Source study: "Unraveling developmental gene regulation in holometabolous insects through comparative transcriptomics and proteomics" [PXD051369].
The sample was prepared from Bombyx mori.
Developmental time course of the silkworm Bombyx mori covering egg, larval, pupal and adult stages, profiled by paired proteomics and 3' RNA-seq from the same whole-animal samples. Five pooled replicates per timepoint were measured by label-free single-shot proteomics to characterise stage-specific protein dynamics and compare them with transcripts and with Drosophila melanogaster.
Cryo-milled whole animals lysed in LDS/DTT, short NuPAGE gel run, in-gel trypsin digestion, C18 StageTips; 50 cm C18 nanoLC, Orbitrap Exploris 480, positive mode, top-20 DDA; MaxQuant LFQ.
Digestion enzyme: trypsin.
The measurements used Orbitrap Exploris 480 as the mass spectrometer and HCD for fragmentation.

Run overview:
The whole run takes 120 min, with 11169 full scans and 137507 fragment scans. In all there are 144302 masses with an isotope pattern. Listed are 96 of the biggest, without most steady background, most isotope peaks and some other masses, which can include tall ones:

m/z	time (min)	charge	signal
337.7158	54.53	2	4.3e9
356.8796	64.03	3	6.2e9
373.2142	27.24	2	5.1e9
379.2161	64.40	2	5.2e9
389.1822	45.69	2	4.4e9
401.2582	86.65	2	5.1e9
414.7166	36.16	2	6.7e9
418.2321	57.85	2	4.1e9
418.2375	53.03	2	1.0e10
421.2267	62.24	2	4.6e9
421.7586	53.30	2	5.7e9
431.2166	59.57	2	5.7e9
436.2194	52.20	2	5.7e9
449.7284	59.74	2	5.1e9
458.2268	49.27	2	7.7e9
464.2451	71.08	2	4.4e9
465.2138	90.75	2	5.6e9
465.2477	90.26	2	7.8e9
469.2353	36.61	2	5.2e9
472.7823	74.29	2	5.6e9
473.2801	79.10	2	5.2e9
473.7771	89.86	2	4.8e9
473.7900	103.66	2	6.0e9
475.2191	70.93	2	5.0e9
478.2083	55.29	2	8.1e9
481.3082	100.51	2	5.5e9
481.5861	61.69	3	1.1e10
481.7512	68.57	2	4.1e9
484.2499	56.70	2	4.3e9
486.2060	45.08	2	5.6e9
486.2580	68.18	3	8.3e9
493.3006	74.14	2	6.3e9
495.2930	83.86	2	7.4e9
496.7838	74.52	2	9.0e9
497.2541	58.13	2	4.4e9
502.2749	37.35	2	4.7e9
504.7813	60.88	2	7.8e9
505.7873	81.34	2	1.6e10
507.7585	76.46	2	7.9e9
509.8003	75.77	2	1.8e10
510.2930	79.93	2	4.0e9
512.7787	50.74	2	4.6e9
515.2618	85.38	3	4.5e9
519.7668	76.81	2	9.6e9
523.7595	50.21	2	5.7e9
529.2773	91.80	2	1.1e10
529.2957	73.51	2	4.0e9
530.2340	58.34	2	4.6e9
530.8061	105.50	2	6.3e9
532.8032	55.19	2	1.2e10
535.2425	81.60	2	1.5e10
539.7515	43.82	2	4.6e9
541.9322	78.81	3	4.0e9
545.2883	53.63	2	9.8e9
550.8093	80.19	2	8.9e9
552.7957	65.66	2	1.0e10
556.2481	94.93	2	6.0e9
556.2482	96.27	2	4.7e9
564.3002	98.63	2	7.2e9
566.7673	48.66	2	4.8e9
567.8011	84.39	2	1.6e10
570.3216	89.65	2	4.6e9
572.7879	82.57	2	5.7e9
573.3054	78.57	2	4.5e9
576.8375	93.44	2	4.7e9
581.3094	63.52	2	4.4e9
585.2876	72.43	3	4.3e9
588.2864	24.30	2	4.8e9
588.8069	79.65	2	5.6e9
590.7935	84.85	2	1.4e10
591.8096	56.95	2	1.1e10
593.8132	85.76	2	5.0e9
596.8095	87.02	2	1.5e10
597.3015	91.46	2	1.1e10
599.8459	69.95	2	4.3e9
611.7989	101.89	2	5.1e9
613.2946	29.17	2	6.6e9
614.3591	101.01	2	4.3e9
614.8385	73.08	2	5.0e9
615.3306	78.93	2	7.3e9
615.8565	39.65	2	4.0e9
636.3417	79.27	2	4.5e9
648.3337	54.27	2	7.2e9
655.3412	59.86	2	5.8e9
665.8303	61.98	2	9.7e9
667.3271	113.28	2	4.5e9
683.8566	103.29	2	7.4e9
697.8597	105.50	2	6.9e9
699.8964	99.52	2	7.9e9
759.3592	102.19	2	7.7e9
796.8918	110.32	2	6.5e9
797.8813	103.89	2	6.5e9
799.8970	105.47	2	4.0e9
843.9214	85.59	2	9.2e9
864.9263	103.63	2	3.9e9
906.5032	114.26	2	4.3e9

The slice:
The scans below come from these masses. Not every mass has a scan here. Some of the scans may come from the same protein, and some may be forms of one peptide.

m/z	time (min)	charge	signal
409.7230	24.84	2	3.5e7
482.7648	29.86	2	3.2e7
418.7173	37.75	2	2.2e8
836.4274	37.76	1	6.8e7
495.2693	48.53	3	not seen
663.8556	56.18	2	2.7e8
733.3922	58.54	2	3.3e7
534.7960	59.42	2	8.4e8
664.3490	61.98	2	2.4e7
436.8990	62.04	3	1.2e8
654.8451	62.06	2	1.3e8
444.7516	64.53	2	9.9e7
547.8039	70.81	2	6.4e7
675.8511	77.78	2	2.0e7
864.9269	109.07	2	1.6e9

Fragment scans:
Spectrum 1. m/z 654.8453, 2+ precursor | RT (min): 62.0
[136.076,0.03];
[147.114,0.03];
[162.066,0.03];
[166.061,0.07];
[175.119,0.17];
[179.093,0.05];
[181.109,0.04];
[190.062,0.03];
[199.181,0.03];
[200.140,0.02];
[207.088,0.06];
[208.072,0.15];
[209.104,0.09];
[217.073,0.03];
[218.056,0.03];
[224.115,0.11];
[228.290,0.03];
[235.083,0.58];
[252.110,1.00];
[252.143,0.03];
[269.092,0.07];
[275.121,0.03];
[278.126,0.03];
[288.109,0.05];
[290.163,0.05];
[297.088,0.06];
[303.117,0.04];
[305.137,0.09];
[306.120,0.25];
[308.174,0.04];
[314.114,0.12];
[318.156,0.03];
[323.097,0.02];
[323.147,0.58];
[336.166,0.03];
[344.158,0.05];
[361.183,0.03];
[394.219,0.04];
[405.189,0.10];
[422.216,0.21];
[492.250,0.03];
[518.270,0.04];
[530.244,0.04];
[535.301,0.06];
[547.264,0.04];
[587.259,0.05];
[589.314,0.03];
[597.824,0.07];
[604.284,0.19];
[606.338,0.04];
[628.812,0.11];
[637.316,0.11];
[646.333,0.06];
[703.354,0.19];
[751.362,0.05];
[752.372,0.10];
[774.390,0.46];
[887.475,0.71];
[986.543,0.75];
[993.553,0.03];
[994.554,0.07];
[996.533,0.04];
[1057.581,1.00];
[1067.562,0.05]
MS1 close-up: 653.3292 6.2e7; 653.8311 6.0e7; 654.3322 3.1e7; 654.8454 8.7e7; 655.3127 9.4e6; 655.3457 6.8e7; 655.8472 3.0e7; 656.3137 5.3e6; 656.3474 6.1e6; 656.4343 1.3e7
Match: NHAVLAVGWGER
Match probability: 99%
Source protein: Peptidase C1A papain C-terminal domain-containing protein (A0A8R1WHM5)
Labelled peaks:
[136.076,0.03] ?;
[147.114,0.03] ?;
[162.066,0.03] ?;
[166.061,0.07] ?;
[175.119,0.17] y1;
[179.093,0.05] ?;
[181.109,0.04] int. HA-CO;
[190.062,0.03] ?;
[199.181,0.03] ?;
[200.140,0.02] ?;
[207.088,0.06] ?;
[208.072,0.15] ?;
[209.104,0.09] int. HA;
[217.073,0.03] ?;
[218.056,0.03] ?;
[224.115,0.11] a2;
[228.290,0.03] ?;
[235.083,0.58] b2-NH3;
[252.110,1.00] b2;
[252.143,0.03] ?;
[269.092,0.07] ?;
[275.121,0.03] ?;
[278.126,0.03] ?;
[288.109,0.05] ?;
[290.163,0.05] ?;
[297.088,0.06] ?;
[303.117,0.04] ?;
[305.137,0.09] b3-H2O;
[306.120,0.25] b3-NH3;
[308.174,0.04] int. HAV;
[314.114,0.12] ?;
[318.156,0.03] ?;
[323.097,0.02] ?;
[323.147,0.58] b3;
[336.166,0.03] ?;
[344.158,0.05] y3-NH3;
[361.183,0.03] y3;
[394.219,0.04] a4;
[405.189,0.10] b4-NH3;
[422.216,0.21] b4;
[492.250,0.03] ?;
[518.270,0.04] b5-NH3;
[530.244,0.04] ?;
[535.301,0.06] b5;
[547.264,0.04] y4;
[587.259,0.05] y5-NH3;
[589.314,0.03] b6-NH3;
[597.824,0.07] y11++;
[604.284,0.19] y5;
[606.338,0.04] b6;
[628.812,0.11] ?;
[637.316,0.11] ?;
[646.333,0.06] p-NH3++;
[703.354,0.19] y6;
[751.362,0.05] ?;
[752.372,0.10] ?;
[774.390,0.46] y7;
[887.475,0.71] y8;
[986.543,0.75] y9;
[993.553,0.03] ?;
[994.554,0.07] ?;
[996.533,0.04] ?;
[1057.581,1.00] y10;
[1067.562,0.05] ?

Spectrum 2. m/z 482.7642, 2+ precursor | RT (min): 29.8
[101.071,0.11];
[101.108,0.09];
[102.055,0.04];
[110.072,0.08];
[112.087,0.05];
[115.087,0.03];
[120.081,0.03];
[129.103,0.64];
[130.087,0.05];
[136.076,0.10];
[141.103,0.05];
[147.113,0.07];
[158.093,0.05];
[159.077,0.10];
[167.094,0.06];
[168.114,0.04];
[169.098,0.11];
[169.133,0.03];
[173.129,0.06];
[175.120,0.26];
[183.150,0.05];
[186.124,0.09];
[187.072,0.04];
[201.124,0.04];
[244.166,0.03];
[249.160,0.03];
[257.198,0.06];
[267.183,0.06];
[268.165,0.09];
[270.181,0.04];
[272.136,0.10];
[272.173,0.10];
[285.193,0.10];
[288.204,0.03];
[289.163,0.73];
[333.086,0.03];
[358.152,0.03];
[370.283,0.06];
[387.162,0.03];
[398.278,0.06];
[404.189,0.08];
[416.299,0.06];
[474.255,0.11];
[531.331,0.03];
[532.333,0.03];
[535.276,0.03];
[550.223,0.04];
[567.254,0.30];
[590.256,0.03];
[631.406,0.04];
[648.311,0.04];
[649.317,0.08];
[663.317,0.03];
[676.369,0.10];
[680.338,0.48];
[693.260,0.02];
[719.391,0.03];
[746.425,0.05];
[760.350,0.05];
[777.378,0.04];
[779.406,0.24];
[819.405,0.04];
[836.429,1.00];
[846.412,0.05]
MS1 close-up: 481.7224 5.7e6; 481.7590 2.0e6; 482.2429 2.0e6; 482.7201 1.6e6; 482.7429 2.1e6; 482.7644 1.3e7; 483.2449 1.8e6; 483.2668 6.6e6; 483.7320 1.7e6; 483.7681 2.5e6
Match: KGVLYDNR
Match probability: 99%
Source protein: Peptidase C1A papain C-terminal domain-containing protein (A0A8R1WHM5)
Labelled peaks:
[101.071,0.11] ?;
[101.108,0.09] a1;
[102.055,0.04] ?;
[110.072,0.08] ?;
[112.087,0.05] immonium R-NH3;
[115.087,0.03] ?;
[120.081,0.03] ?;
[129.103,0.64] ?;
[130.087,0.05] ?;
[136.076,0.10] immonium Y;
[141.103,0.05] ?;
[147.113,0.07] ?;
[158.093,0.05] y1-NH3;
[159.077,0.10] ?;
[167.094,0.06] ?;
[168.114,0.04] b2-H2O;
[169.098,0.11] b2-NH3;
[169.133,0.03] ?;
[173.129,0.06] ?;
[175.120,0.26] y1;
[183.150,0.05] ?;
[186.124,0.09] b2;
[187.072,0.04] ?;
[201.124,0.04] ?;
[244.166,0.03] ?;
[249.160,0.03] ?;
[257.198,0.06] a3;
[267.183,0.06] b3-H2O;
[268.165,0.09] b3-NH3;
[270.181,0.04] int. GVL;
[272.136,0.10] y2-NH3;
[272.173,0.10] ?;
[285.193,0.10] b3;
[288.204,0.03] ?;
[289.163,0.73] y2;
[333.086,0.03] ?;
[358.152,0.03] ?;
[370.283,0.06] a4;
[387.162,0.03] y3-NH3;
[398.278,0.06] b4;
[404.189,0.08] y3;
[416.299,0.06] ?;
[474.255,0.11] p-NH3++;
[531.331,0.03] ?;
[532.333,0.03] ?;
[535.276,0.03] ?;
[550.223,0.04] y4-NH3;
[567.254,0.30] y4;
[590.256,0.03] ?;
[631.406,0.04] ?;
[648.311,0.04] ?;
[649.317,0.08] ?;
[663.317,0.03] y5-NH3;
[676.369,0.10] b6;
[680.338,0.48] y5;
[693.260,0.02] ?;
[719.391,0.03] ?;
[746.425,0.05] ?;
[760.350,0.05] ?;
[777.378,0.04] ?;
[779.406,0.24] y6;
[819.405,0.04] y7-NH3;
[836.429,1.00] y7;
[846.412,0.05] ?

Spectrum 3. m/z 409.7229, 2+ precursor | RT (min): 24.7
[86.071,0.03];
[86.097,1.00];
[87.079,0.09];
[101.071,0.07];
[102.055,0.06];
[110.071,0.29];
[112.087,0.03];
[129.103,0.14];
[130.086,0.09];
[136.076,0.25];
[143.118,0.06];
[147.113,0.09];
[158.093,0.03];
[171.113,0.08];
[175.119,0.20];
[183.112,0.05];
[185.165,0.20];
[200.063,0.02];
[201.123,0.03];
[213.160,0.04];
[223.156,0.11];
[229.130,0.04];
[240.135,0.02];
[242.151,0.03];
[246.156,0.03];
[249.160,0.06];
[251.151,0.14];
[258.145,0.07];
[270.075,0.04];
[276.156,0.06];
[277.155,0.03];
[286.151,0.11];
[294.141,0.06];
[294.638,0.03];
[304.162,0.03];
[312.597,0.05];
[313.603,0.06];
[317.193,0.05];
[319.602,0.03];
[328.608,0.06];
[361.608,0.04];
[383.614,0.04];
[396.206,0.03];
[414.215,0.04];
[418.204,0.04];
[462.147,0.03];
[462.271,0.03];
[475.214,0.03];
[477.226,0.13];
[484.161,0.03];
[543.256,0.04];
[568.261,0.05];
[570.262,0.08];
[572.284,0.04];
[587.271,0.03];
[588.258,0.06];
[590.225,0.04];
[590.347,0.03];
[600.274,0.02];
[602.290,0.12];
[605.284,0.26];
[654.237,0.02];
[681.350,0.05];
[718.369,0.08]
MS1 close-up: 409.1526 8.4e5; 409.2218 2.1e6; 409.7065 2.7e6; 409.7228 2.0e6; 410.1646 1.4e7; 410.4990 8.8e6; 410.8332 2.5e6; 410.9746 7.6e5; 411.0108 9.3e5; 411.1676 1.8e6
Match: VLQC[Carbamidomethyl]AAR picked at isotope +1
Match probability: 99%
Source protein: Peptidase C1A papain C-terminal domain-containing protein (A0A8R1WHM5)
Labelled peaks:
[86.071,0.03] ?;
[86.097,1.00] immonium L/I;
[87.079,0.09] ?;
[101.071,0.07] immonium Q;
[102.055,0.06] ?;
[110.071,0.29] ?;
[112.087,0.03] immonium R-NH3;
[129.103,0.14] ?;
[130.086,0.09] ?;
[136.076,0.25] ?;
[143.118,0.06] ?;
[147.113,0.09] ?;
[158.093,0.03] y1-NH3;
[171.113,0.08] ?;
[175.119,0.20] y1;
[183.112,0.05] ?;
[185.165,0.20] a2;
[200.063,0.02] ?;
[201.123,0.03] ?;
[213.160,0.04] b2;
[223.156,0.11] ?;
[229.130,0.04] y2-NH3;
[240.135,0.02] ?;
[242.151,0.03] int. LQ;
[246.156,0.03] y2;
[249.160,0.06] ?;
[251.151,0.14] ?;
[258.145,0.07] ?;
[270.075,0.04] ?;
[276.156,0.06] ?;
[277.155,0.03] ?;
[286.151,0.11] ?;
[294.141,0.06] ?;
[294.638,0.03] ?;
[304.162,0.03] ?;
[312.597,0.05] ?;
[313.603,0.06] ?;
[317.193,0.05] y3;
[319.602,0.03] ?;
[328.608,0.06] ?;
[361.608,0.04] ?;
[383.614,0.04] ?;
[396.206,0.03] ?;
[414.215,0.04] ?;
[418.204,0.04] ?;
[462.147,0.03] ?;
[462.271,0.03] ?;
[475.214,0.03] ?;
[477.226,0.13] y4;
[484.161,0.03] ?;
[543.256,0.04] ?;
[568.261,0.05] ?;
[570.262,0.08] ?;
[572.284,0.04] b5;
[587.271,0.03] ?;
[588.258,0.06] y5-NH3;
[590.225,0.04] ?;
[590.347,0.03] ?;
[600.274,0.02] ?;
[602.290,0.12] ?;
[605.284,0.26] y5;
[654.237,0.02] ?;
[681.350,0.05] ?;
[718.369,0.08] y6

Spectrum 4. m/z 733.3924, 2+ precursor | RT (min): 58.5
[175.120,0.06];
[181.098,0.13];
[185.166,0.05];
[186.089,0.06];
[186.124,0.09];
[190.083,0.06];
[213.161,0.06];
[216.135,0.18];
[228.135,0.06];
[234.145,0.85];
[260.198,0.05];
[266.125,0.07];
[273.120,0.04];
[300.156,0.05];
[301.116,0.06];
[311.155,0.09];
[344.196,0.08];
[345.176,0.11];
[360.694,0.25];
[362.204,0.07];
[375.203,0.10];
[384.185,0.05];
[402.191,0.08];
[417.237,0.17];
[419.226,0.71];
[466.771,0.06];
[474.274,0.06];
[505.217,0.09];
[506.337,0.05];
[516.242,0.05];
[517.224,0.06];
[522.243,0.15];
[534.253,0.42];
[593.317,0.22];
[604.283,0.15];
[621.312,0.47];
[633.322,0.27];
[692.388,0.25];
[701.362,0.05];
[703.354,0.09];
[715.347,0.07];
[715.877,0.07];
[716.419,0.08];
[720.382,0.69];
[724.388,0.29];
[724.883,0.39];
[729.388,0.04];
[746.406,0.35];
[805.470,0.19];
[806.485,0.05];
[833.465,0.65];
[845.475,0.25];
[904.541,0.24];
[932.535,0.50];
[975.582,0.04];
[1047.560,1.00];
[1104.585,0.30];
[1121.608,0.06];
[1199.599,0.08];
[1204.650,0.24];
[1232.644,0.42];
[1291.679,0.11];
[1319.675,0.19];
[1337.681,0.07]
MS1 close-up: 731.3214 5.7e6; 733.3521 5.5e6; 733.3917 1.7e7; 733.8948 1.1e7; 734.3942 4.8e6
Match: RN[Ammonia-loss]GPNVVLVDGQSK
Match probability: 35%
Also possible: RNGPN[Ammonia-loss]VVLVDGQSK [35%]
Source protein: Peptidase C1A papain C-terminal domain-containing protein (A0A8R1WHM5), if the peptide is right
Labelled peaks for the leading candidate:
[175.120,0.06] ?;
[181.098,0.13] ?;
[185.166,0.05] int. VL-CO;
[186.089,0.06] int. GQ;
[186.124,0.09] ?;
[190.083,0.06] ?;
[213.161,0.06] int. VL;
[216.135,0.18] y2-H2O;
[228.135,0.06] ?;
[234.145,0.85] y2;
[260.198,0.05] ?;
[266.125,0.07] ?;
[273.120,0.04] int. GQS;
[300.156,0.05] ?;
[301.116,0.06] int. DGQ;
[311.155,0.09] ?;
[344.196,0.08] y3-H2O;
[345.176,0.11] y3-NH3;
[360.694,0.25] b7++;
[362.204,0.07] y3;
[375.203,0.10] ?;
[384.185,0.05] ?;
[402.191,0.08] ?;
[417.237,0.17] b8++;
[419.226,0.71] y4;
[466.771,0.06] b9++;
[474.274,0.06] ?;
[505.217,0.09] b5-NH3;
[506.337,0.05] ?;
[516.242,0.05] y5-H2O;
[517.224,0.06] y5-NH3;
[522.243,0.15] b5;
[534.253,0.42] y5;
[593.317,0.22] a6;
[604.283,0.15] b6-NH3;
[621.312,0.47] b6;
[633.322,0.27] y6;
[692.388,0.25] a7;
[701.362,0.05] ?;
[703.354,0.09] b7-NH3;
[715.347,0.07] ?;
[715.877,0.07] ?;
[716.419,0.08] ?;
[720.382,0.69] b7;
[724.388,0.29] p-H2O++;
[724.883,0.39] p-NH3++;
[729.388,0.04] ?;
[746.406,0.35] y7;
[805.470,0.19] a8;
[806.485,0.05] ?;
[833.465,0.65] b8;
[845.475,0.25] y8;
[904.541,0.24] a9;
[932.535,0.50] b9;
[975.582,0.04] ?;
[1047.560,1.00] b10;
[1104.585,0.30] b11;
[1121.608,0.06] ?;
[1199.599,0.08] ?;
[1204.650,0.24] a12;
[1232.644,0.42] b12;
[1291.679,0.11] y13-H2O;
[1319.675,0.19] b13;
[1337.681,0.07] ?

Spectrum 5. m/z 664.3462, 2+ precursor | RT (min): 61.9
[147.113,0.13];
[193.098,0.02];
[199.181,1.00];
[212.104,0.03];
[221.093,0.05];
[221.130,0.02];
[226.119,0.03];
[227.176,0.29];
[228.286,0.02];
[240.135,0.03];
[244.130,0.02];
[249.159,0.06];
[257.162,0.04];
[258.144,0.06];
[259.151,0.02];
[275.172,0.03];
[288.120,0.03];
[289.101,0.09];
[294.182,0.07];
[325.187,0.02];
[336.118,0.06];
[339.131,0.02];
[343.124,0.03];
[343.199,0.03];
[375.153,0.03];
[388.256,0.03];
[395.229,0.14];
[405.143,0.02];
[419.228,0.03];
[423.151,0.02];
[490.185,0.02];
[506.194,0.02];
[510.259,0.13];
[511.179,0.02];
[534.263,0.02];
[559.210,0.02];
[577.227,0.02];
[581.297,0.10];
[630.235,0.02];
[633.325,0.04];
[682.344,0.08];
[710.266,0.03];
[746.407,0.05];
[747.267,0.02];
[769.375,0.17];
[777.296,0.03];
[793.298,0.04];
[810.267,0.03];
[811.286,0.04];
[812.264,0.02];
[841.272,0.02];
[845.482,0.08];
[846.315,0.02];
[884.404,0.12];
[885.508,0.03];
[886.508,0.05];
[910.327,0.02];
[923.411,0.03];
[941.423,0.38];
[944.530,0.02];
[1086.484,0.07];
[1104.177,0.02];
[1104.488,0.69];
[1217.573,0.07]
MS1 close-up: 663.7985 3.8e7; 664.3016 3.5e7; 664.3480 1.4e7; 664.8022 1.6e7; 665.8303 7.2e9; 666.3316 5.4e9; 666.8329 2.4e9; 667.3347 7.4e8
Match: N[Deamidated]GPNVVLVDGQSK
Match probability: 65%
Also possible: N[Deamidated]GPNVVLVDGSQK [5%]; NGPN[Deamidated]VVLVDGQSK [5%]
Source protein: Peptidase C1A papain C-terminal domain-containing protein (A0A8R1WHM5), if the peptide is right
Labelled peaks for the leading candidate:
[147.113,0.13] y1;
[193.098,0.02] ?;
[199.181,1.00] ?;
[212.104,0.03] ?;
[221.093,0.05] ?;
[221.130,0.02] ?;
[226.119,0.03] ?;
[227.176,0.29] ?;
[228.286,0.02] ?;
[240.135,0.03] ?;
[244.130,0.02] ?;
[249.159,0.06] ?;
[257.162,0.04] ?;
[258.144,0.06] ?;
[259.151,0.02] ?;
[275.172,0.03] ?;
[288.120,0.03] ?;
[289.101,0.09] ?;
[294.182,0.07] ?;
[325.187,0.02] ?;
[336.118,0.06] ?;
[339.131,0.02] ?;
[343.124,0.03] ?;
[343.199,0.03] ?;
[375.153,0.03] ?;
[388.256,0.03] ?;
[395.229,0.14] ?;
[405.143,0.02] ?;
[419.228,0.03] y4;
[423.151,0.02] ?;
[490.185,0.02] ?;
[506.194,0.02] ?;
[510.259,0.13] ?;
[511.179,0.02] ?;
[534.263,0.02] y5;
[559.210,0.02] ?;
[577.227,0.02] ?;
[581.297,0.10] ?;
[630.235,0.02] ?;
[633.325,0.04] y6;
[682.344,0.08] ?;
[710.266,0.03] ?;
[746.407,0.05] y7;
[747.267,0.02] ?;
[769.375,0.17] ?;
[777.296,0.03] ?;
[793.298,0.04] ?;
[810.267,0.03] ?;
[811.286,0.04] ?;
[812.264,0.02] ?;
[841.272,0.02] ?;
[845.482,0.08] y8;
[846.315,0.02] ?;
[884.404,0.12] ?;
[885.508,0.03] ?;
[886.508,0.05] ?;
[910.327,0.02] ?;
[923.411,0.03] ?;
[941.423,0.38] ?;
[944.530,0.02] ?;
[1086.484,0.07] ?;
[1104.177,0.02] ?;
[1104.488,0.69] ?;
[1217.573,0.07] ?

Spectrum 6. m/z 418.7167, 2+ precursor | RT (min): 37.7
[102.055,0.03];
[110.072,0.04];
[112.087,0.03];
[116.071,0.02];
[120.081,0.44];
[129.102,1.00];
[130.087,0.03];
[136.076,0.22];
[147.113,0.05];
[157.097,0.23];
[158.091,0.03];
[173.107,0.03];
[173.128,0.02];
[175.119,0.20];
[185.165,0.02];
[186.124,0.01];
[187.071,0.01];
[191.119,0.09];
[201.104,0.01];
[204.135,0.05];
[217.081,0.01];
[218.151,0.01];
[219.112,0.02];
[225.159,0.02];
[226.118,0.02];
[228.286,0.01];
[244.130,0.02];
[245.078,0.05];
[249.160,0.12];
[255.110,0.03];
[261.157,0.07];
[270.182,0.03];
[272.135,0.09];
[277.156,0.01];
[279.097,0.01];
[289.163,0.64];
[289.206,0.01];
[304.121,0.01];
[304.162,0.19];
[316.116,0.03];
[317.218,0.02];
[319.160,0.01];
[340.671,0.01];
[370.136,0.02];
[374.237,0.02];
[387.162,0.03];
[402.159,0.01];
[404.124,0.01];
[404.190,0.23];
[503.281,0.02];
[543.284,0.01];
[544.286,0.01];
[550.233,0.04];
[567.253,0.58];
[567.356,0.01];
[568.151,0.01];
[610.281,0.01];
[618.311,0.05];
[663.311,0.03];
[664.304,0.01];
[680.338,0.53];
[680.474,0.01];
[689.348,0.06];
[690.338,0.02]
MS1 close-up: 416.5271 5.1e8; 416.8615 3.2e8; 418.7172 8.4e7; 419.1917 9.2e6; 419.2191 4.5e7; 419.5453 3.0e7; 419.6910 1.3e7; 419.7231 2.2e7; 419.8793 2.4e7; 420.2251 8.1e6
Against scan 2, this peptide measures about 128.10 Da lighter. Shared peaks include that scan's y1, y2, y3, y4 and y5. Moved by the same mass: that scan's b3 to 157.097 (b2 here), b4 to 270.182 (b3 here).
Match: GVLYDNR
Match probability: 85%
Source protein: Peptidase C1A papain C-terminal domain-containing protein (A0A8R1WHM5)
Labelled peaks:
[102.055,0.03] ?;
[110.072,0.04] ?;
[112.087,0.03] immonium R-NH3;
[116.071,0.02] ?;
[120.081,0.44] ?;
[129.102,1.00] a2;
[130.087,0.03] ?;
[136.076,0.22] immonium Y;
[147.113,0.05] ?;
[157.097,0.23] b2;
[158.091,0.03] y1-NH3;
[173.107,0.03] ?;
[173.128,0.02] ?;
[175.119,0.20] y1;
[185.165,0.02] ?;
[186.124,0.01] ?;
[187.071,0.01] ?;
[191.119,0.09] ?;
[201.104,0.01] ?;
[204.135,0.05] ?;
[217.081,0.01] ?;
[218.151,0.01] ?;
[219.112,0.02] ?;
[225.159,0.02] ?;
[226.118,0.02] ?;
[228.286,0.01] ?;
[244.130,0.02] ?;
[245.078,0.05] ?;
[249.160,0.12] int. LY-CO;
[255.110,0.03] ?;
[261.157,0.07] ?;
[270.182,0.03] b3;
[272.135,0.09] y2-NH3;
[277.156,0.01] int. LY;
[279.097,0.01] int. YD;
[289.163,0.64] y2;
[289.206,0.01] ?;
[304.121,0.01] ?;
[304.162,0.19] ?;
[316.116,0.03] ?;
[317.218,0.02] ?;
[319.160,0.01] ?;
[340.671,0.01] y5++;
[370.136,0.02] ?;
[374.237,0.02] ?;
[387.162,0.03] y3-NH3;
[402.159,0.01] ?;
[404.124,0.01] ?;
[404.190,0.23] y3;
[503.281,0.02] ?;
[543.284,0.01] ?;
[544.286,0.01] ?;
[550.233,0.04] ?;
[567.253,0.58] y4;
[567.356,0.01] ?;
[568.151,0.01] ?;
[610.281,0.01] ?;
[618.311,0.05] ?;
[663.311,0.03] y5-NH3;
[664.304,0.01] ?;
[680.338,0.53] y5;
[680.474,0.01] ?;
[689.348,0.06] ?;
[690.338,0.02] ?

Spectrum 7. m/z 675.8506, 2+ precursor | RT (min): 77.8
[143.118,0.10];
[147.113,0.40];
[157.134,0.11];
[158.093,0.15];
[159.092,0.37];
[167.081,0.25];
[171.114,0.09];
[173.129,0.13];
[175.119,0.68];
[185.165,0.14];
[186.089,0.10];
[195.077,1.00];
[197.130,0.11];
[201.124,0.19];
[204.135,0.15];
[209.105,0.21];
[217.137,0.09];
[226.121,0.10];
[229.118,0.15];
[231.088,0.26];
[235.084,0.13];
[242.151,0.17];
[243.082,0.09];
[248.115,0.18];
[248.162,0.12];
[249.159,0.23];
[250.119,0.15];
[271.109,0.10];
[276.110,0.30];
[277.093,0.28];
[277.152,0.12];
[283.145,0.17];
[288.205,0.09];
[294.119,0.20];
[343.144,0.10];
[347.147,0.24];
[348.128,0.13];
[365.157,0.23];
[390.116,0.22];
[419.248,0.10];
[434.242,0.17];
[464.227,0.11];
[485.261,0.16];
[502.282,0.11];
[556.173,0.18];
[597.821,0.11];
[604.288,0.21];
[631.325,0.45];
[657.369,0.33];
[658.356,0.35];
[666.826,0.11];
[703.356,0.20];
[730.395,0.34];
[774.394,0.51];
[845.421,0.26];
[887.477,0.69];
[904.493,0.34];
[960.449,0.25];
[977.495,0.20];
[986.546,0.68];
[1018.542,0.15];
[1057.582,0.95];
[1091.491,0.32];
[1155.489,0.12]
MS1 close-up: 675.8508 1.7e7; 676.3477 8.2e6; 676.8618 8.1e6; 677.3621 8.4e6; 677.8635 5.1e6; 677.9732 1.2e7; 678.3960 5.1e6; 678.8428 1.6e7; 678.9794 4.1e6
Against scan 1, the neutral mass is about 42.01 Da heavier. Recurring here: that scan's y1, y5, y6, y7, y8, y9, y10 and y11++. Moved by the same mass: that scan's b2 to 294.119, b3 to 365.157, b4 to 464.227.
Match: [Acetyl]-NHAVLAVGWGER
Match probability: 80%
Source protein: Peptidase C1A papain C-terminal domain-containing protein (A0A8R1WHM5), if the peptide is right
Labelled peaks:
[143.118,0.10] int. AV-CO;
[147.113,0.40] ?;
[157.134,0.11] ?;
[158.093,0.15] y1-NH3;
[159.092,0.37] immonium W;
[167.081,0.25] ?;
[171.114,0.09] int. AV;
[173.129,0.13] ?;
[175.119,0.68] y1;
[185.165,0.14] ?;
[186.089,0.10] ?;
[195.077,1.00] ?;
[197.130,0.11] ?;
[201.124,0.19] ?;
[204.135,0.15] ?;
[209.105,0.21] int. HA;
[217.137,0.09] ?;
[226.121,0.10] ?;
[229.118,0.15] ?;
[231.088,0.26] ?;
[235.084,0.13] ?;
[242.151,0.17] ?;
[243.082,0.09] ?;
[248.115,0.18] ?;
[248.162,0.12] ?;
[249.159,0.23] ?;
[250.119,0.15] ?;
[271.109,0.10] ?;
[276.110,0.30] b2-H2O;
[277.093,0.28] b2-NH3;
[277.152,0.12] ?;
[283.145,0.17] ?;
[288.205,0.09] ?;
[294.119,0.20] b2;
[343.144,0.10] ?;
[347.147,0.24] b3-H2O;
[348.128,0.13] b3-NH3;
[365.157,0.23] b3;
[390.116,0.22] ?;
[419.248,0.10] ?;
[434.242,0.17] ?;
[464.227,0.11] b4;
[485.261,0.16] y9-NH3++;
[502.282,0.11] ?;
[556.173,0.18] ?;
[597.821,0.11] y11++;
[604.288,0.21] y5;
[631.325,0.45] b6-NH3;
[657.369,0.33] ?;
[658.356,0.35] ?;
[666.826,0.11] ?;
[703.356,0.20] y6;
[730.395,0.34] b7-NH3;
[774.394,0.51] y7;
[845.421,0.26] ?;
[887.477,0.69] y8;
[904.493,0.34] ?;
[960.449,0.25] ?;
[977.495,0.20] ?;
[986.546,0.68] y9;
[1018.542,0.15] ?;
[1057.582,0.95] y10;
[1091.491,0.32] ?;
[1155.489,0.12] ?

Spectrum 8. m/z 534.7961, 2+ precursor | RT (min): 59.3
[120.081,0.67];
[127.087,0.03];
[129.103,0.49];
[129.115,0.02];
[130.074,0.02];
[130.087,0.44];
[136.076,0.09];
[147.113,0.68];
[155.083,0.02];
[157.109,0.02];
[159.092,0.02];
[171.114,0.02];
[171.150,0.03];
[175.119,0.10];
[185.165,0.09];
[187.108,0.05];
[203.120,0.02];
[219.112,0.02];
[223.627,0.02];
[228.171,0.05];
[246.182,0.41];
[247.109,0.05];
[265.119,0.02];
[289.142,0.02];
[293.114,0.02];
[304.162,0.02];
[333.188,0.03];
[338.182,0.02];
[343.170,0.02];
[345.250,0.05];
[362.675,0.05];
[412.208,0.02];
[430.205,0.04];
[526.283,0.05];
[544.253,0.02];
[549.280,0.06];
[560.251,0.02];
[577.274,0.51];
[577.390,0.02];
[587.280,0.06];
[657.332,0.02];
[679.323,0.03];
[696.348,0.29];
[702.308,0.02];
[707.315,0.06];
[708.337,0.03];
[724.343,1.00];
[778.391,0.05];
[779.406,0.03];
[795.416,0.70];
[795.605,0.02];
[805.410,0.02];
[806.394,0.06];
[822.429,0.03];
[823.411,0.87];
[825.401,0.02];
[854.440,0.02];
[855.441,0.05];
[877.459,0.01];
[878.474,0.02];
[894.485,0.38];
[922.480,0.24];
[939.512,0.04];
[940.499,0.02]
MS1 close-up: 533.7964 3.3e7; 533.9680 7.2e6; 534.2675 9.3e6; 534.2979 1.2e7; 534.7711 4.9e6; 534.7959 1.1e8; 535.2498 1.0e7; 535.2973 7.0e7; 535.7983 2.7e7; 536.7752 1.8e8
Match: RGESFFVVK
Match probability: 99%
Source protein: Peptidase C1A papain C-terminal domain-containing protein (A0A8R1WHM5)
Labelled peaks:
[120.081,0.67] immonium F;
[127.087,0.03] ?;
[129.103,0.49] y1-H2O;
[129.115,0.02] a1;
[130.074,0.02] ?;
[130.087,0.44] y1-NH3;
[136.076,0.09] ?;
[147.113,0.68] y1;
[155.083,0.02] ?;
[157.109,0.02] ?;
[159.092,0.02] ?;
[171.114,0.02] ?;
[171.150,0.03] ?;
[175.119,0.10] ?;
[185.165,0.09] ?;
[187.108,0.05] ?;
[203.120,0.02] ?;
[219.112,0.02] ?;
[223.627,0.02] ?;
[228.171,0.05] y2-H2O;
[246.182,0.41] y2;
[247.109,0.05] ?;
[265.119,0.02] ?;
[289.142,0.02] b5++;
[293.114,0.02] ?;
[304.162,0.02] ?;
[333.188,0.03] ?;
[338.182,0.02] ?;
[343.170,0.02] b3;
[345.250,0.05] y3;
[362.675,0.05] b6++;
[412.208,0.02] b7++;
[430.205,0.04] b4;
[526.283,0.05] p-NH3++;
[544.253,0.02] ?;
[549.280,0.06] a5;
[560.251,0.02] b5-NH3;
[577.274,0.51] b5;
[577.390,0.02] ?;
[587.280,0.06] ?;
[657.332,0.02] ?;
[679.323,0.03] ?;
[696.348,0.29] a6;
[702.308,0.02] ?;
[707.315,0.06] b6-NH3;
[708.337,0.03] ?;
[724.343,1.00] b6;
[778.391,0.05] ?;
[779.406,0.03] ?;
[795.416,0.70] a7;
[795.605,0.02] ?;
[805.410,0.02] ?;
[806.394,0.06] ?;
[822.429,0.03] ?;
[823.411,0.87] b7;
[825.401,0.02] ?;
[854.440,0.02] ?;
[855.441,0.05] ?;
[877.459,0.01] ?;
[878.474,0.02] ?;
[894.485,0.38] a8;
[922.480,0.24] b8;
[939.512,0.04] ?;
[940.499,0.02] ?

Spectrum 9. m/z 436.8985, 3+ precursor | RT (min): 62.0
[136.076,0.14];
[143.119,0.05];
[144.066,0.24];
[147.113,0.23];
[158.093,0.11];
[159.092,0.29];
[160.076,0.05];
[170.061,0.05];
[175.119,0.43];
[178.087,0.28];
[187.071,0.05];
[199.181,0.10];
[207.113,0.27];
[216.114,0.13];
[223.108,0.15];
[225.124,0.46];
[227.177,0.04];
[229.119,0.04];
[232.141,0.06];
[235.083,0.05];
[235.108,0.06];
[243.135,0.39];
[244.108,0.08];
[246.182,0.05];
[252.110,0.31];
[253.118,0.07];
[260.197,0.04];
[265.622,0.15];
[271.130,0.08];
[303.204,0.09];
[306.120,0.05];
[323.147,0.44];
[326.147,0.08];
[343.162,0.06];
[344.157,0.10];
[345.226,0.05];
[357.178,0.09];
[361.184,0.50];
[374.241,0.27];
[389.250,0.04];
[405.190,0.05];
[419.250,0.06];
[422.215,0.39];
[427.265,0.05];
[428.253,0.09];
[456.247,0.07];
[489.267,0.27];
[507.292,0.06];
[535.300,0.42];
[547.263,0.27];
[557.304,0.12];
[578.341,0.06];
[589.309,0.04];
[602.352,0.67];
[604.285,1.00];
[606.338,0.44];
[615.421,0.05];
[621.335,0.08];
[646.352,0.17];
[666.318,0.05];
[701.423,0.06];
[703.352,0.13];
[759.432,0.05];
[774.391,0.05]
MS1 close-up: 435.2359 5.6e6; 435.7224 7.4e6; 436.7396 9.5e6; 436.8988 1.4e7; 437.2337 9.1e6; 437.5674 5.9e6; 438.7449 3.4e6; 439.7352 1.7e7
Same neutral mass as scan 1, in a different charge state and at about the same time. The peaks in common include that scan's b5, b6, y1, y3, y4, y5, y6 and y7.
Match: NHAVLAVGWGER
Match probability: 99%
Source protein: Peptidase C1A papain C-terminal domain-containing protein (A0A8R1WHM5)
Labelled peaks:
[136.076,0.14] ?;
[143.119,0.05] ?;
[144.066,0.24] ?;
[147.113,0.23] ?;
[158.093,0.11] y1-NH3;
[159.092,0.29] immonium W;
[160.076,0.05] ?;
[170.061,0.05] ?;
[175.119,0.43] y1;
[178.087,0.28] ?;
[187.071,0.05] int. GE;
[199.181,0.10] ?;
[207.113,0.27] ?;
[216.114,0.13] int. GW-CO;
[223.108,0.15] ?;
[225.124,0.46] ?;
[227.177,0.04] ?;
[229.119,0.04] ?;
[232.141,0.06] ?;
[235.083,0.05] b2-NH3;
[235.108,0.06] ?;
[243.135,0.39] ?;
[244.108,0.08] int. GW;
[246.182,0.05] ?;
[252.110,0.31] b2;
[253.118,0.07] ?;
[260.197,0.04] ?;
[265.622,0.15] y4-NH3++;
[271.130,0.08] ?;
[303.204,0.09] ?;
[306.120,0.05] b3-NH3;
[323.147,0.44] b3;
[326.147,0.08] ?;
[343.162,0.06] ?;
[344.157,0.10] y3-NH3;
[345.226,0.05] ?;
[357.178,0.09] ?;
[361.184,0.50] y3;
[374.241,0.27] ?;
[389.250,0.04] ?;
[405.190,0.05] b4-NH3;
[419.250,0.06] ?;
[422.215,0.39] b4;
[427.265,0.05] ?;
[428.253,0.09] ?;
[456.247,0.07] ?;
[489.267,0.27] ?;
[507.292,0.06] ?;
[535.300,0.42] b5;
[547.263,0.27] y4;
[557.304,0.12] ?;
[578.341,0.06] a6;
[589.309,0.04] b6-NH3;
[602.352,0.67] ?;
[604.285,1.00] y5;
[606.338,0.44] b6;
[615.421,0.05] ?;
[621.335,0.08] ?;
[646.352,0.17] ?;
[666.318,0.05] ?;
[701.423,0.06] ?;
[703.352,0.13] y6;
[759.432,0.05] ?;
[774.391,0.05] y7

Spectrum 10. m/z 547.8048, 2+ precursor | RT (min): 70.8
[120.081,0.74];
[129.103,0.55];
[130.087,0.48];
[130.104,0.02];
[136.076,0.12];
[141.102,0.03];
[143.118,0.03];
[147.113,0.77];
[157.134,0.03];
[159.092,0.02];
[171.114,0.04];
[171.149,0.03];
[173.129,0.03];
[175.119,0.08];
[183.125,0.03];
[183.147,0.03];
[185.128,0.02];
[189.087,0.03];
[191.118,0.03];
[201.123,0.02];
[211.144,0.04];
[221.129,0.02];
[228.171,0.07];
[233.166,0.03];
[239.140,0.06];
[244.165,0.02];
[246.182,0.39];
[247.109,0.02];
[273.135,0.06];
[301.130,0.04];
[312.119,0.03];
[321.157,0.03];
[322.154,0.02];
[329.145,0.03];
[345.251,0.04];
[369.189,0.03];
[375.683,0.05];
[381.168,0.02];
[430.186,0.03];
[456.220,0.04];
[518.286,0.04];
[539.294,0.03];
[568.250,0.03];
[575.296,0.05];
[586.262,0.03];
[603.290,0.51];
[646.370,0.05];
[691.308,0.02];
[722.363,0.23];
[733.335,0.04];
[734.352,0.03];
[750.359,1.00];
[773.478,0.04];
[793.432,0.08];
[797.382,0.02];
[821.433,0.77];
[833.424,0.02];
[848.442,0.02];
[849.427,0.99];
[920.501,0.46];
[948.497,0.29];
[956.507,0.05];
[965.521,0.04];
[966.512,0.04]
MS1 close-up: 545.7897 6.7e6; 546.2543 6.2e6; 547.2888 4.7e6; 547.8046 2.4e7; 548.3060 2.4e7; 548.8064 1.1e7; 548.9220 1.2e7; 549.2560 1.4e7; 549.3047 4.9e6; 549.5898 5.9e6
Against scan 8, the neutral mass is about 26.02 Da heavier. The peaks in common include that scan's y1, y2 and y3. Moved by the same mass, divided by the ion's charge: that scan's b3 to 369.189, b4 to 456.220, b5 to 603.290, b6 to 750.359, b6++ to 375.683.
Match: [Delta:H(2)C(2)]-RGESFFVVK
Match probability: 65%
Source protein: Peptidase C1A papain C-terminal domain-containing protein (A0A8R1WHM5), if the peptide is right
Labelled peaks:
[120.081,0.74] immonium F;
[129.103,0.55] y1-H2O;
[130.087,0.48] y1-NH3;
[130.104,0.02] y1-H2O isotope;
[136.076,0.12] ?;
[141.102,0.03] ?;
[143.118,0.03] ?;
[147.113,0.77] y1;
[157.134,0.03] ?;
[159.092,0.02] ?;
[171.114,0.04] ?;
[171.149,0.03] ?;
[173.129,0.03] ?;
[175.119,0.08] ?;
[183.125,0.03] b1;
[183.147,0.03] ?;
[185.128,0.02] ?;
[189.087,0.03] ?;
[191.118,0.03] ?;
[201.123,0.02] ?;
[211.144,0.04] ?;
[221.129,0.02] ?;
[228.171,0.07] y2-H2O;
[233.166,0.03] ?;
[239.140,0.06] ?;
[244.165,0.02] ?;
[246.182,0.39] y2;
[247.109,0.02] ?;
[273.135,0.06] ?;
[301.130,0.04] ?;
[312.119,0.03] ?;
[321.157,0.03] ?;
[322.154,0.02] ?;
[329.145,0.03] ?;
[345.251,0.04] y3;
[369.189,0.03] b3;
[375.683,0.05] b6++;
[381.168,0.02] ?;
[430.186,0.03] ?;
[456.220,0.04] b4;
[518.286,0.04] ?;
[539.294,0.03] p-NH3++;
[568.250,0.03] ?;
[575.296,0.05] a5;
[586.262,0.03] b5-NH3;
[603.290,0.51] b5;
[646.370,0.05] ?;
[691.308,0.02] ?;
[722.363,0.23] a6;
[733.335,0.04] b6-NH3;
[734.352,0.03] ?;
[750.359,1.00] b6;
[773.478,0.04] ?;
[793.432,0.08] ?;
[797.382,0.02] ?;
[821.433,0.77] a7;
[833.424,0.02] ?;
[848.442,0.02] ?;
[849.427,0.99] b7;
[920.501,0.46] a8;
[948.497,0.29] b8;
[956.507,0.05] ?;
[965.521,0.04] ?;
[966.512,0.04] ?

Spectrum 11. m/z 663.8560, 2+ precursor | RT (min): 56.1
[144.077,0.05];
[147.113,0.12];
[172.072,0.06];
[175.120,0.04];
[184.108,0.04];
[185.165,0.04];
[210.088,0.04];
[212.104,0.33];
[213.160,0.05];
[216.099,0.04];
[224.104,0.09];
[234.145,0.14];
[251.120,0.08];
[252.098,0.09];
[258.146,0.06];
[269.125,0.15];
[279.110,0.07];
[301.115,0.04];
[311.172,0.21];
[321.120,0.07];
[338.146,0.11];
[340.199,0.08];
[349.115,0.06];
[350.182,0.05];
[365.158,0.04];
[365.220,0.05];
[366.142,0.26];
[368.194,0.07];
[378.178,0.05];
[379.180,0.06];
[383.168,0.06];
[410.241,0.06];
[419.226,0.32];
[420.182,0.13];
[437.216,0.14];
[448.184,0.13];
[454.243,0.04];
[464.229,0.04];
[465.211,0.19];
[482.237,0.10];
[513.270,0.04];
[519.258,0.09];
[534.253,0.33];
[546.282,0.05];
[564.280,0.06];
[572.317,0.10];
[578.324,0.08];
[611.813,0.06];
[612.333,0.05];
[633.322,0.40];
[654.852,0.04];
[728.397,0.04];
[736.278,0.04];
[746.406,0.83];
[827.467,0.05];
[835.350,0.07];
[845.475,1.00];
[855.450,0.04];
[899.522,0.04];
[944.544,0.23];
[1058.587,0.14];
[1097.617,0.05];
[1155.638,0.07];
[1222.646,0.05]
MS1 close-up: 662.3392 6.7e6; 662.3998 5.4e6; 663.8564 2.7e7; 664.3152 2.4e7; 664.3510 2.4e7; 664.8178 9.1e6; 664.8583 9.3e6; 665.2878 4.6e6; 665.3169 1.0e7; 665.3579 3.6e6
Match: NGPNVVLVDGQSK
Match probability: 99%
Source protein: Peptidase C1A papain C-terminal domain-containing protein (A0A8R1WHM5)
Labelled peaks:
[144.077,0.05] a2;
[147.113,0.12] y1;
[172.072,0.06] b2;
[175.120,0.04] ?;
[184.108,0.04] int. PN-CO;
[185.165,0.04] int. VL-CO;
[210.088,0.04] ?;
[212.104,0.33] int. PN;
[213.160,0.05] int. VL;
[216.099,0.04] int. QS;
[224.104,0.09] ?;
[234.145,0.14] y2;
[251.120,0.08] ?;
[252.098,0.09] b3-NH3;
[258.146,0.06] ?;
[269.125,0.15] b3;
[279.110,0.07] ?;
[301.115,0.04] int. DGQ;
[311.172,0.21] int. PNV;
[321.120,0.07] ?;
[338.146,0.11] ?;
[340.199,0.08] ?;
[349.115,0.06] ?;
[350.182,0.05] ?;
[365.158,0.04] b4-H2O;
[365.220,0.05] ?;
[366.142,0.26] b4-NH3;
[368.194,0.07] int. GPNV;
[378.178,0.05] ?;
[379.180,0.06] ?;
[383.168,0.06] b4;
[410.241,0.06] int. PNVV;
[419.226,0.32] y4;
[420.182,0.13] ?;
[437.216,0.14] ?;
[448.184,0.13] ?;
[454.243,0.04] a5;
[464.229,0.04] b5-H2O;
[465.211,0.19] b5-NH3;
[482.237,0.10] b5;
[513.270,0.04] ?;
[519.258,0.09] ?;
[534.253,0.33] y5;
[546.282,0.05] ?;
[564.280,0.06] b6-NH3;
[572.317,0.10] ?;
[578.324,0.08] y11++;
[611.813,0.06] ?;
[612.333,0.05] ?;
[633.322,0.40] y6;
[654.852,0.04] p-H2O++;
[728.397,0.04] y7-H2O;
[736.278,0.04] ?;
[746.406,0.83] y7;
[827.467,0.05] y8-H2O;
[835.350,0.07] ?;
[845.475,1.00] y8;
[855.450,0.04] ?;
[899.522,0.04] ?;
[944.544,0.23] y9;
[1058.587,0.14] y10;
[1097.617,0.05] ?;
[1155.638,0.07] y11;
[1222.646,0.05] ?

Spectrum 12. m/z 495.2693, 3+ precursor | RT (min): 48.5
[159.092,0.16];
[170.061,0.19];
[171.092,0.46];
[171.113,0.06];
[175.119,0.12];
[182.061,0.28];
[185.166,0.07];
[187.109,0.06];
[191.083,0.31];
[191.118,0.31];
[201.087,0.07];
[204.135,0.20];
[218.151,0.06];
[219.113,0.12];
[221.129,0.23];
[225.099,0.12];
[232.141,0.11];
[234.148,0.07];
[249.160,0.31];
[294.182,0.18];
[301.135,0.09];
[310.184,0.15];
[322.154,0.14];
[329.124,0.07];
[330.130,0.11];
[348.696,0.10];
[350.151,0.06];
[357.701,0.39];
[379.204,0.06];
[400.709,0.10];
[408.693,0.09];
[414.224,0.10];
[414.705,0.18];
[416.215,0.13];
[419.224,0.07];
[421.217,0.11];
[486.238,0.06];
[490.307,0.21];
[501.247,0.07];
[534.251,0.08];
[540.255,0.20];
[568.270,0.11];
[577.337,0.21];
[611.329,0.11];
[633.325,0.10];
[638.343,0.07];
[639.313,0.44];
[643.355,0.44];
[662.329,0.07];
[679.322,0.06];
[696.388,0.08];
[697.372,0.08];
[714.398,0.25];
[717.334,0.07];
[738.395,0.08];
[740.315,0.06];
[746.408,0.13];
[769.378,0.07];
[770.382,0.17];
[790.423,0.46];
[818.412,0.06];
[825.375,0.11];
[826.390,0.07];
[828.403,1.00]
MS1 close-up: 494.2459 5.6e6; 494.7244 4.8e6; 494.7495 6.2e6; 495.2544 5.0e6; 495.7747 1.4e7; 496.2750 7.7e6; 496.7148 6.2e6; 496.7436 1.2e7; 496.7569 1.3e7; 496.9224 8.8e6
Against scan 11, the neutral mass is about 157.09 Da heavier. Shared peaks include scan 11's y2, y4, y5, y6 and y7. Shifted by that mass: that scan's b4 to 540.255 (b5 here), b5 to 639.313 (b6 here).
Match: RN[Deamidated]GPNVVLVDGQSK
Match probability: 65%
Also possible: RNGPN[Deamidated]VVLVDGQSK [15%]
Source protein: Peptidase C1A papain C-terminal domain-containing protein (A0A8R1WHM5), if the peptide is right
Labelled peaks for the leading candidate:
[159.092,0.16] ?;
[170.061,0.19] ?;
[171.092,0.46] ?;
[171.113,0.06] ?;
[175.119,0.12] ?;
[182.061,0.28] ?;
[185.166,0.07] ?;
[187.109,0.06] ?;
[191.083,0.31] ?;
[191.118,0.31] ?;
[201.087,0.07] ?;
[204.135,0.20] ?;
[218.151,0.06] ?;
[219.113,0.12] ?;
[221.129,0.23] ?;
[225.099,0.12] ?;
[232.141,0.11] ?;
[234.148,0.07] y2;
[249.160,0.31] ?;
[294.182,0.18] ?;
[301.135,0.09] ?;
[310.184,0.15] ?;
[322.154,0.14] ?;
[329.124,0.07] ?;
[330.130,0.11] ?;
[348.696,0.10] ?;
[350.151,0.06] ?;
[357.701,0.39] ?;
[379.204,0.06] ?;
[400.709,0.10] ?;
[408.693,0.09] ?;
[414.224,0.10] ?;
[414.705,0.18] ?;
[416.215,0.13] ?;
[419.224,0.07] y4;
[421.217,0.11] ?;
[486.238,0.06] ?;
[490.307,0.21] ?;
[501.247,0.07] ?;
[534.251,0.08] y5;
[540.255,0.20] b5;
[568.270,0.11] ?;
[577.337,0.21] ?;
[611.329,0.11] a6;
[633.325,0.10] y6;
[638.343,0.07] ?;
[639.313,0.44] b6;
[643.355,0.44] ?;
[662.329,0.07] ?;
[679.322,0.06] ?;
[696.388,0.08] ?;
[697.372,0.08] ?;
[714.398,0.25] ?;
[717.334,0.07] ?;
[738.395,0.08] b7;
[740.315,0.06] ?;
[746.408,0.13] y7;
[769.378,0.07] ?;
[770.382,0.17] ?;
[790.423,0.46] ?;
[818.412,0.06] ?;
[825.375,0.11] ?;
[826.390,0.07] ?;
[828.403,1.00] ?

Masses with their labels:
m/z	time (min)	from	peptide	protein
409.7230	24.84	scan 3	VLQC[Carbamidomethyl]AAR picked at isotope +1	Peptidase C1A papain C-terminal domain-containing protein (A0A8R1WHM5)
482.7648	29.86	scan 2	KGVLYDNR	Peptidase C1A papain C-terminal domain-containing protein (A0A8R1WHM5)
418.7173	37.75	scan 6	GVLYDNR	Peptidase C1A papain C-terminal domain-containing protein (A0A8R1WHM5)
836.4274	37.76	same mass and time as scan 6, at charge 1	GVLYDNR	Peptidase C1A papain C-terminal domain-containing protein (A0A8R1WHM5)
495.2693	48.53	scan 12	RN[Deamidated]GPNVVLVDGQSK (uncertain)	Peptidase C1A papain C-terminal domain-containing protein (A0A8R1WHM5), if the peptide is right
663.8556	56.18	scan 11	NGPNVVLVDGQSK	Peptidase C1A papain C-terminal domain-containing protein (A0A8R1WHM5)
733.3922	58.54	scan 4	RN[Ammonia-loss]GPNVVLVDGQSK (only a guess)	Peptidase C1A papain C-terminal domain-containing protein (A0A8R1WHM5), if the peptide is right
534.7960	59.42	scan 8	RGESFFVVK	Peptidase C1A papain C-terminal domain-containing protein (A0A8R1WHM5)
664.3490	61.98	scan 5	N[Deamidated]GPNVVLVDGQSK (uncertain)	Peptidase C1A papain C-terminal domain-containing protein (A0A8R1WHM5), if the peptide is right
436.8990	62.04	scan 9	NHAVLAVGWGER	Peptidase C1A papain C-terminal domain-containing protein (A0A8R1WHM5)
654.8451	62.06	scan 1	NHAVLAVGWGER	Peptidase C1A papain C-terminal domain-containing protein (A0A8R1WHM5)
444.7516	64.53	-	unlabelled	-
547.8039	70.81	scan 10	[Delta:H(2)C(2)]-RGESFFVVK (uncertain)	Peptidase C1A papain C-terminal domain-containing protein (A0A8R1WHM5), if the peptide is right
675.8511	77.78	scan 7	[Acetyl]-NHAVLAVGWGER (uncertain)	Peptidase C1A papain C-terminal domain-containing protein (A0A8R1WHM5), if the peptide is right
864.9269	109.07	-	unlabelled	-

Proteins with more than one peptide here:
- Scans 1, 2, 3, 6, 8, 9 and 11: 6 peptides of Peptidase C1A papain C-terminal domain-containing protein (A0A8R1WHM5). These scans cover residues 650-656, 685-697, 704-711 and 718-738 of its 820 residues. Scans 4, 5, 7, 10 and 12 may belong here too.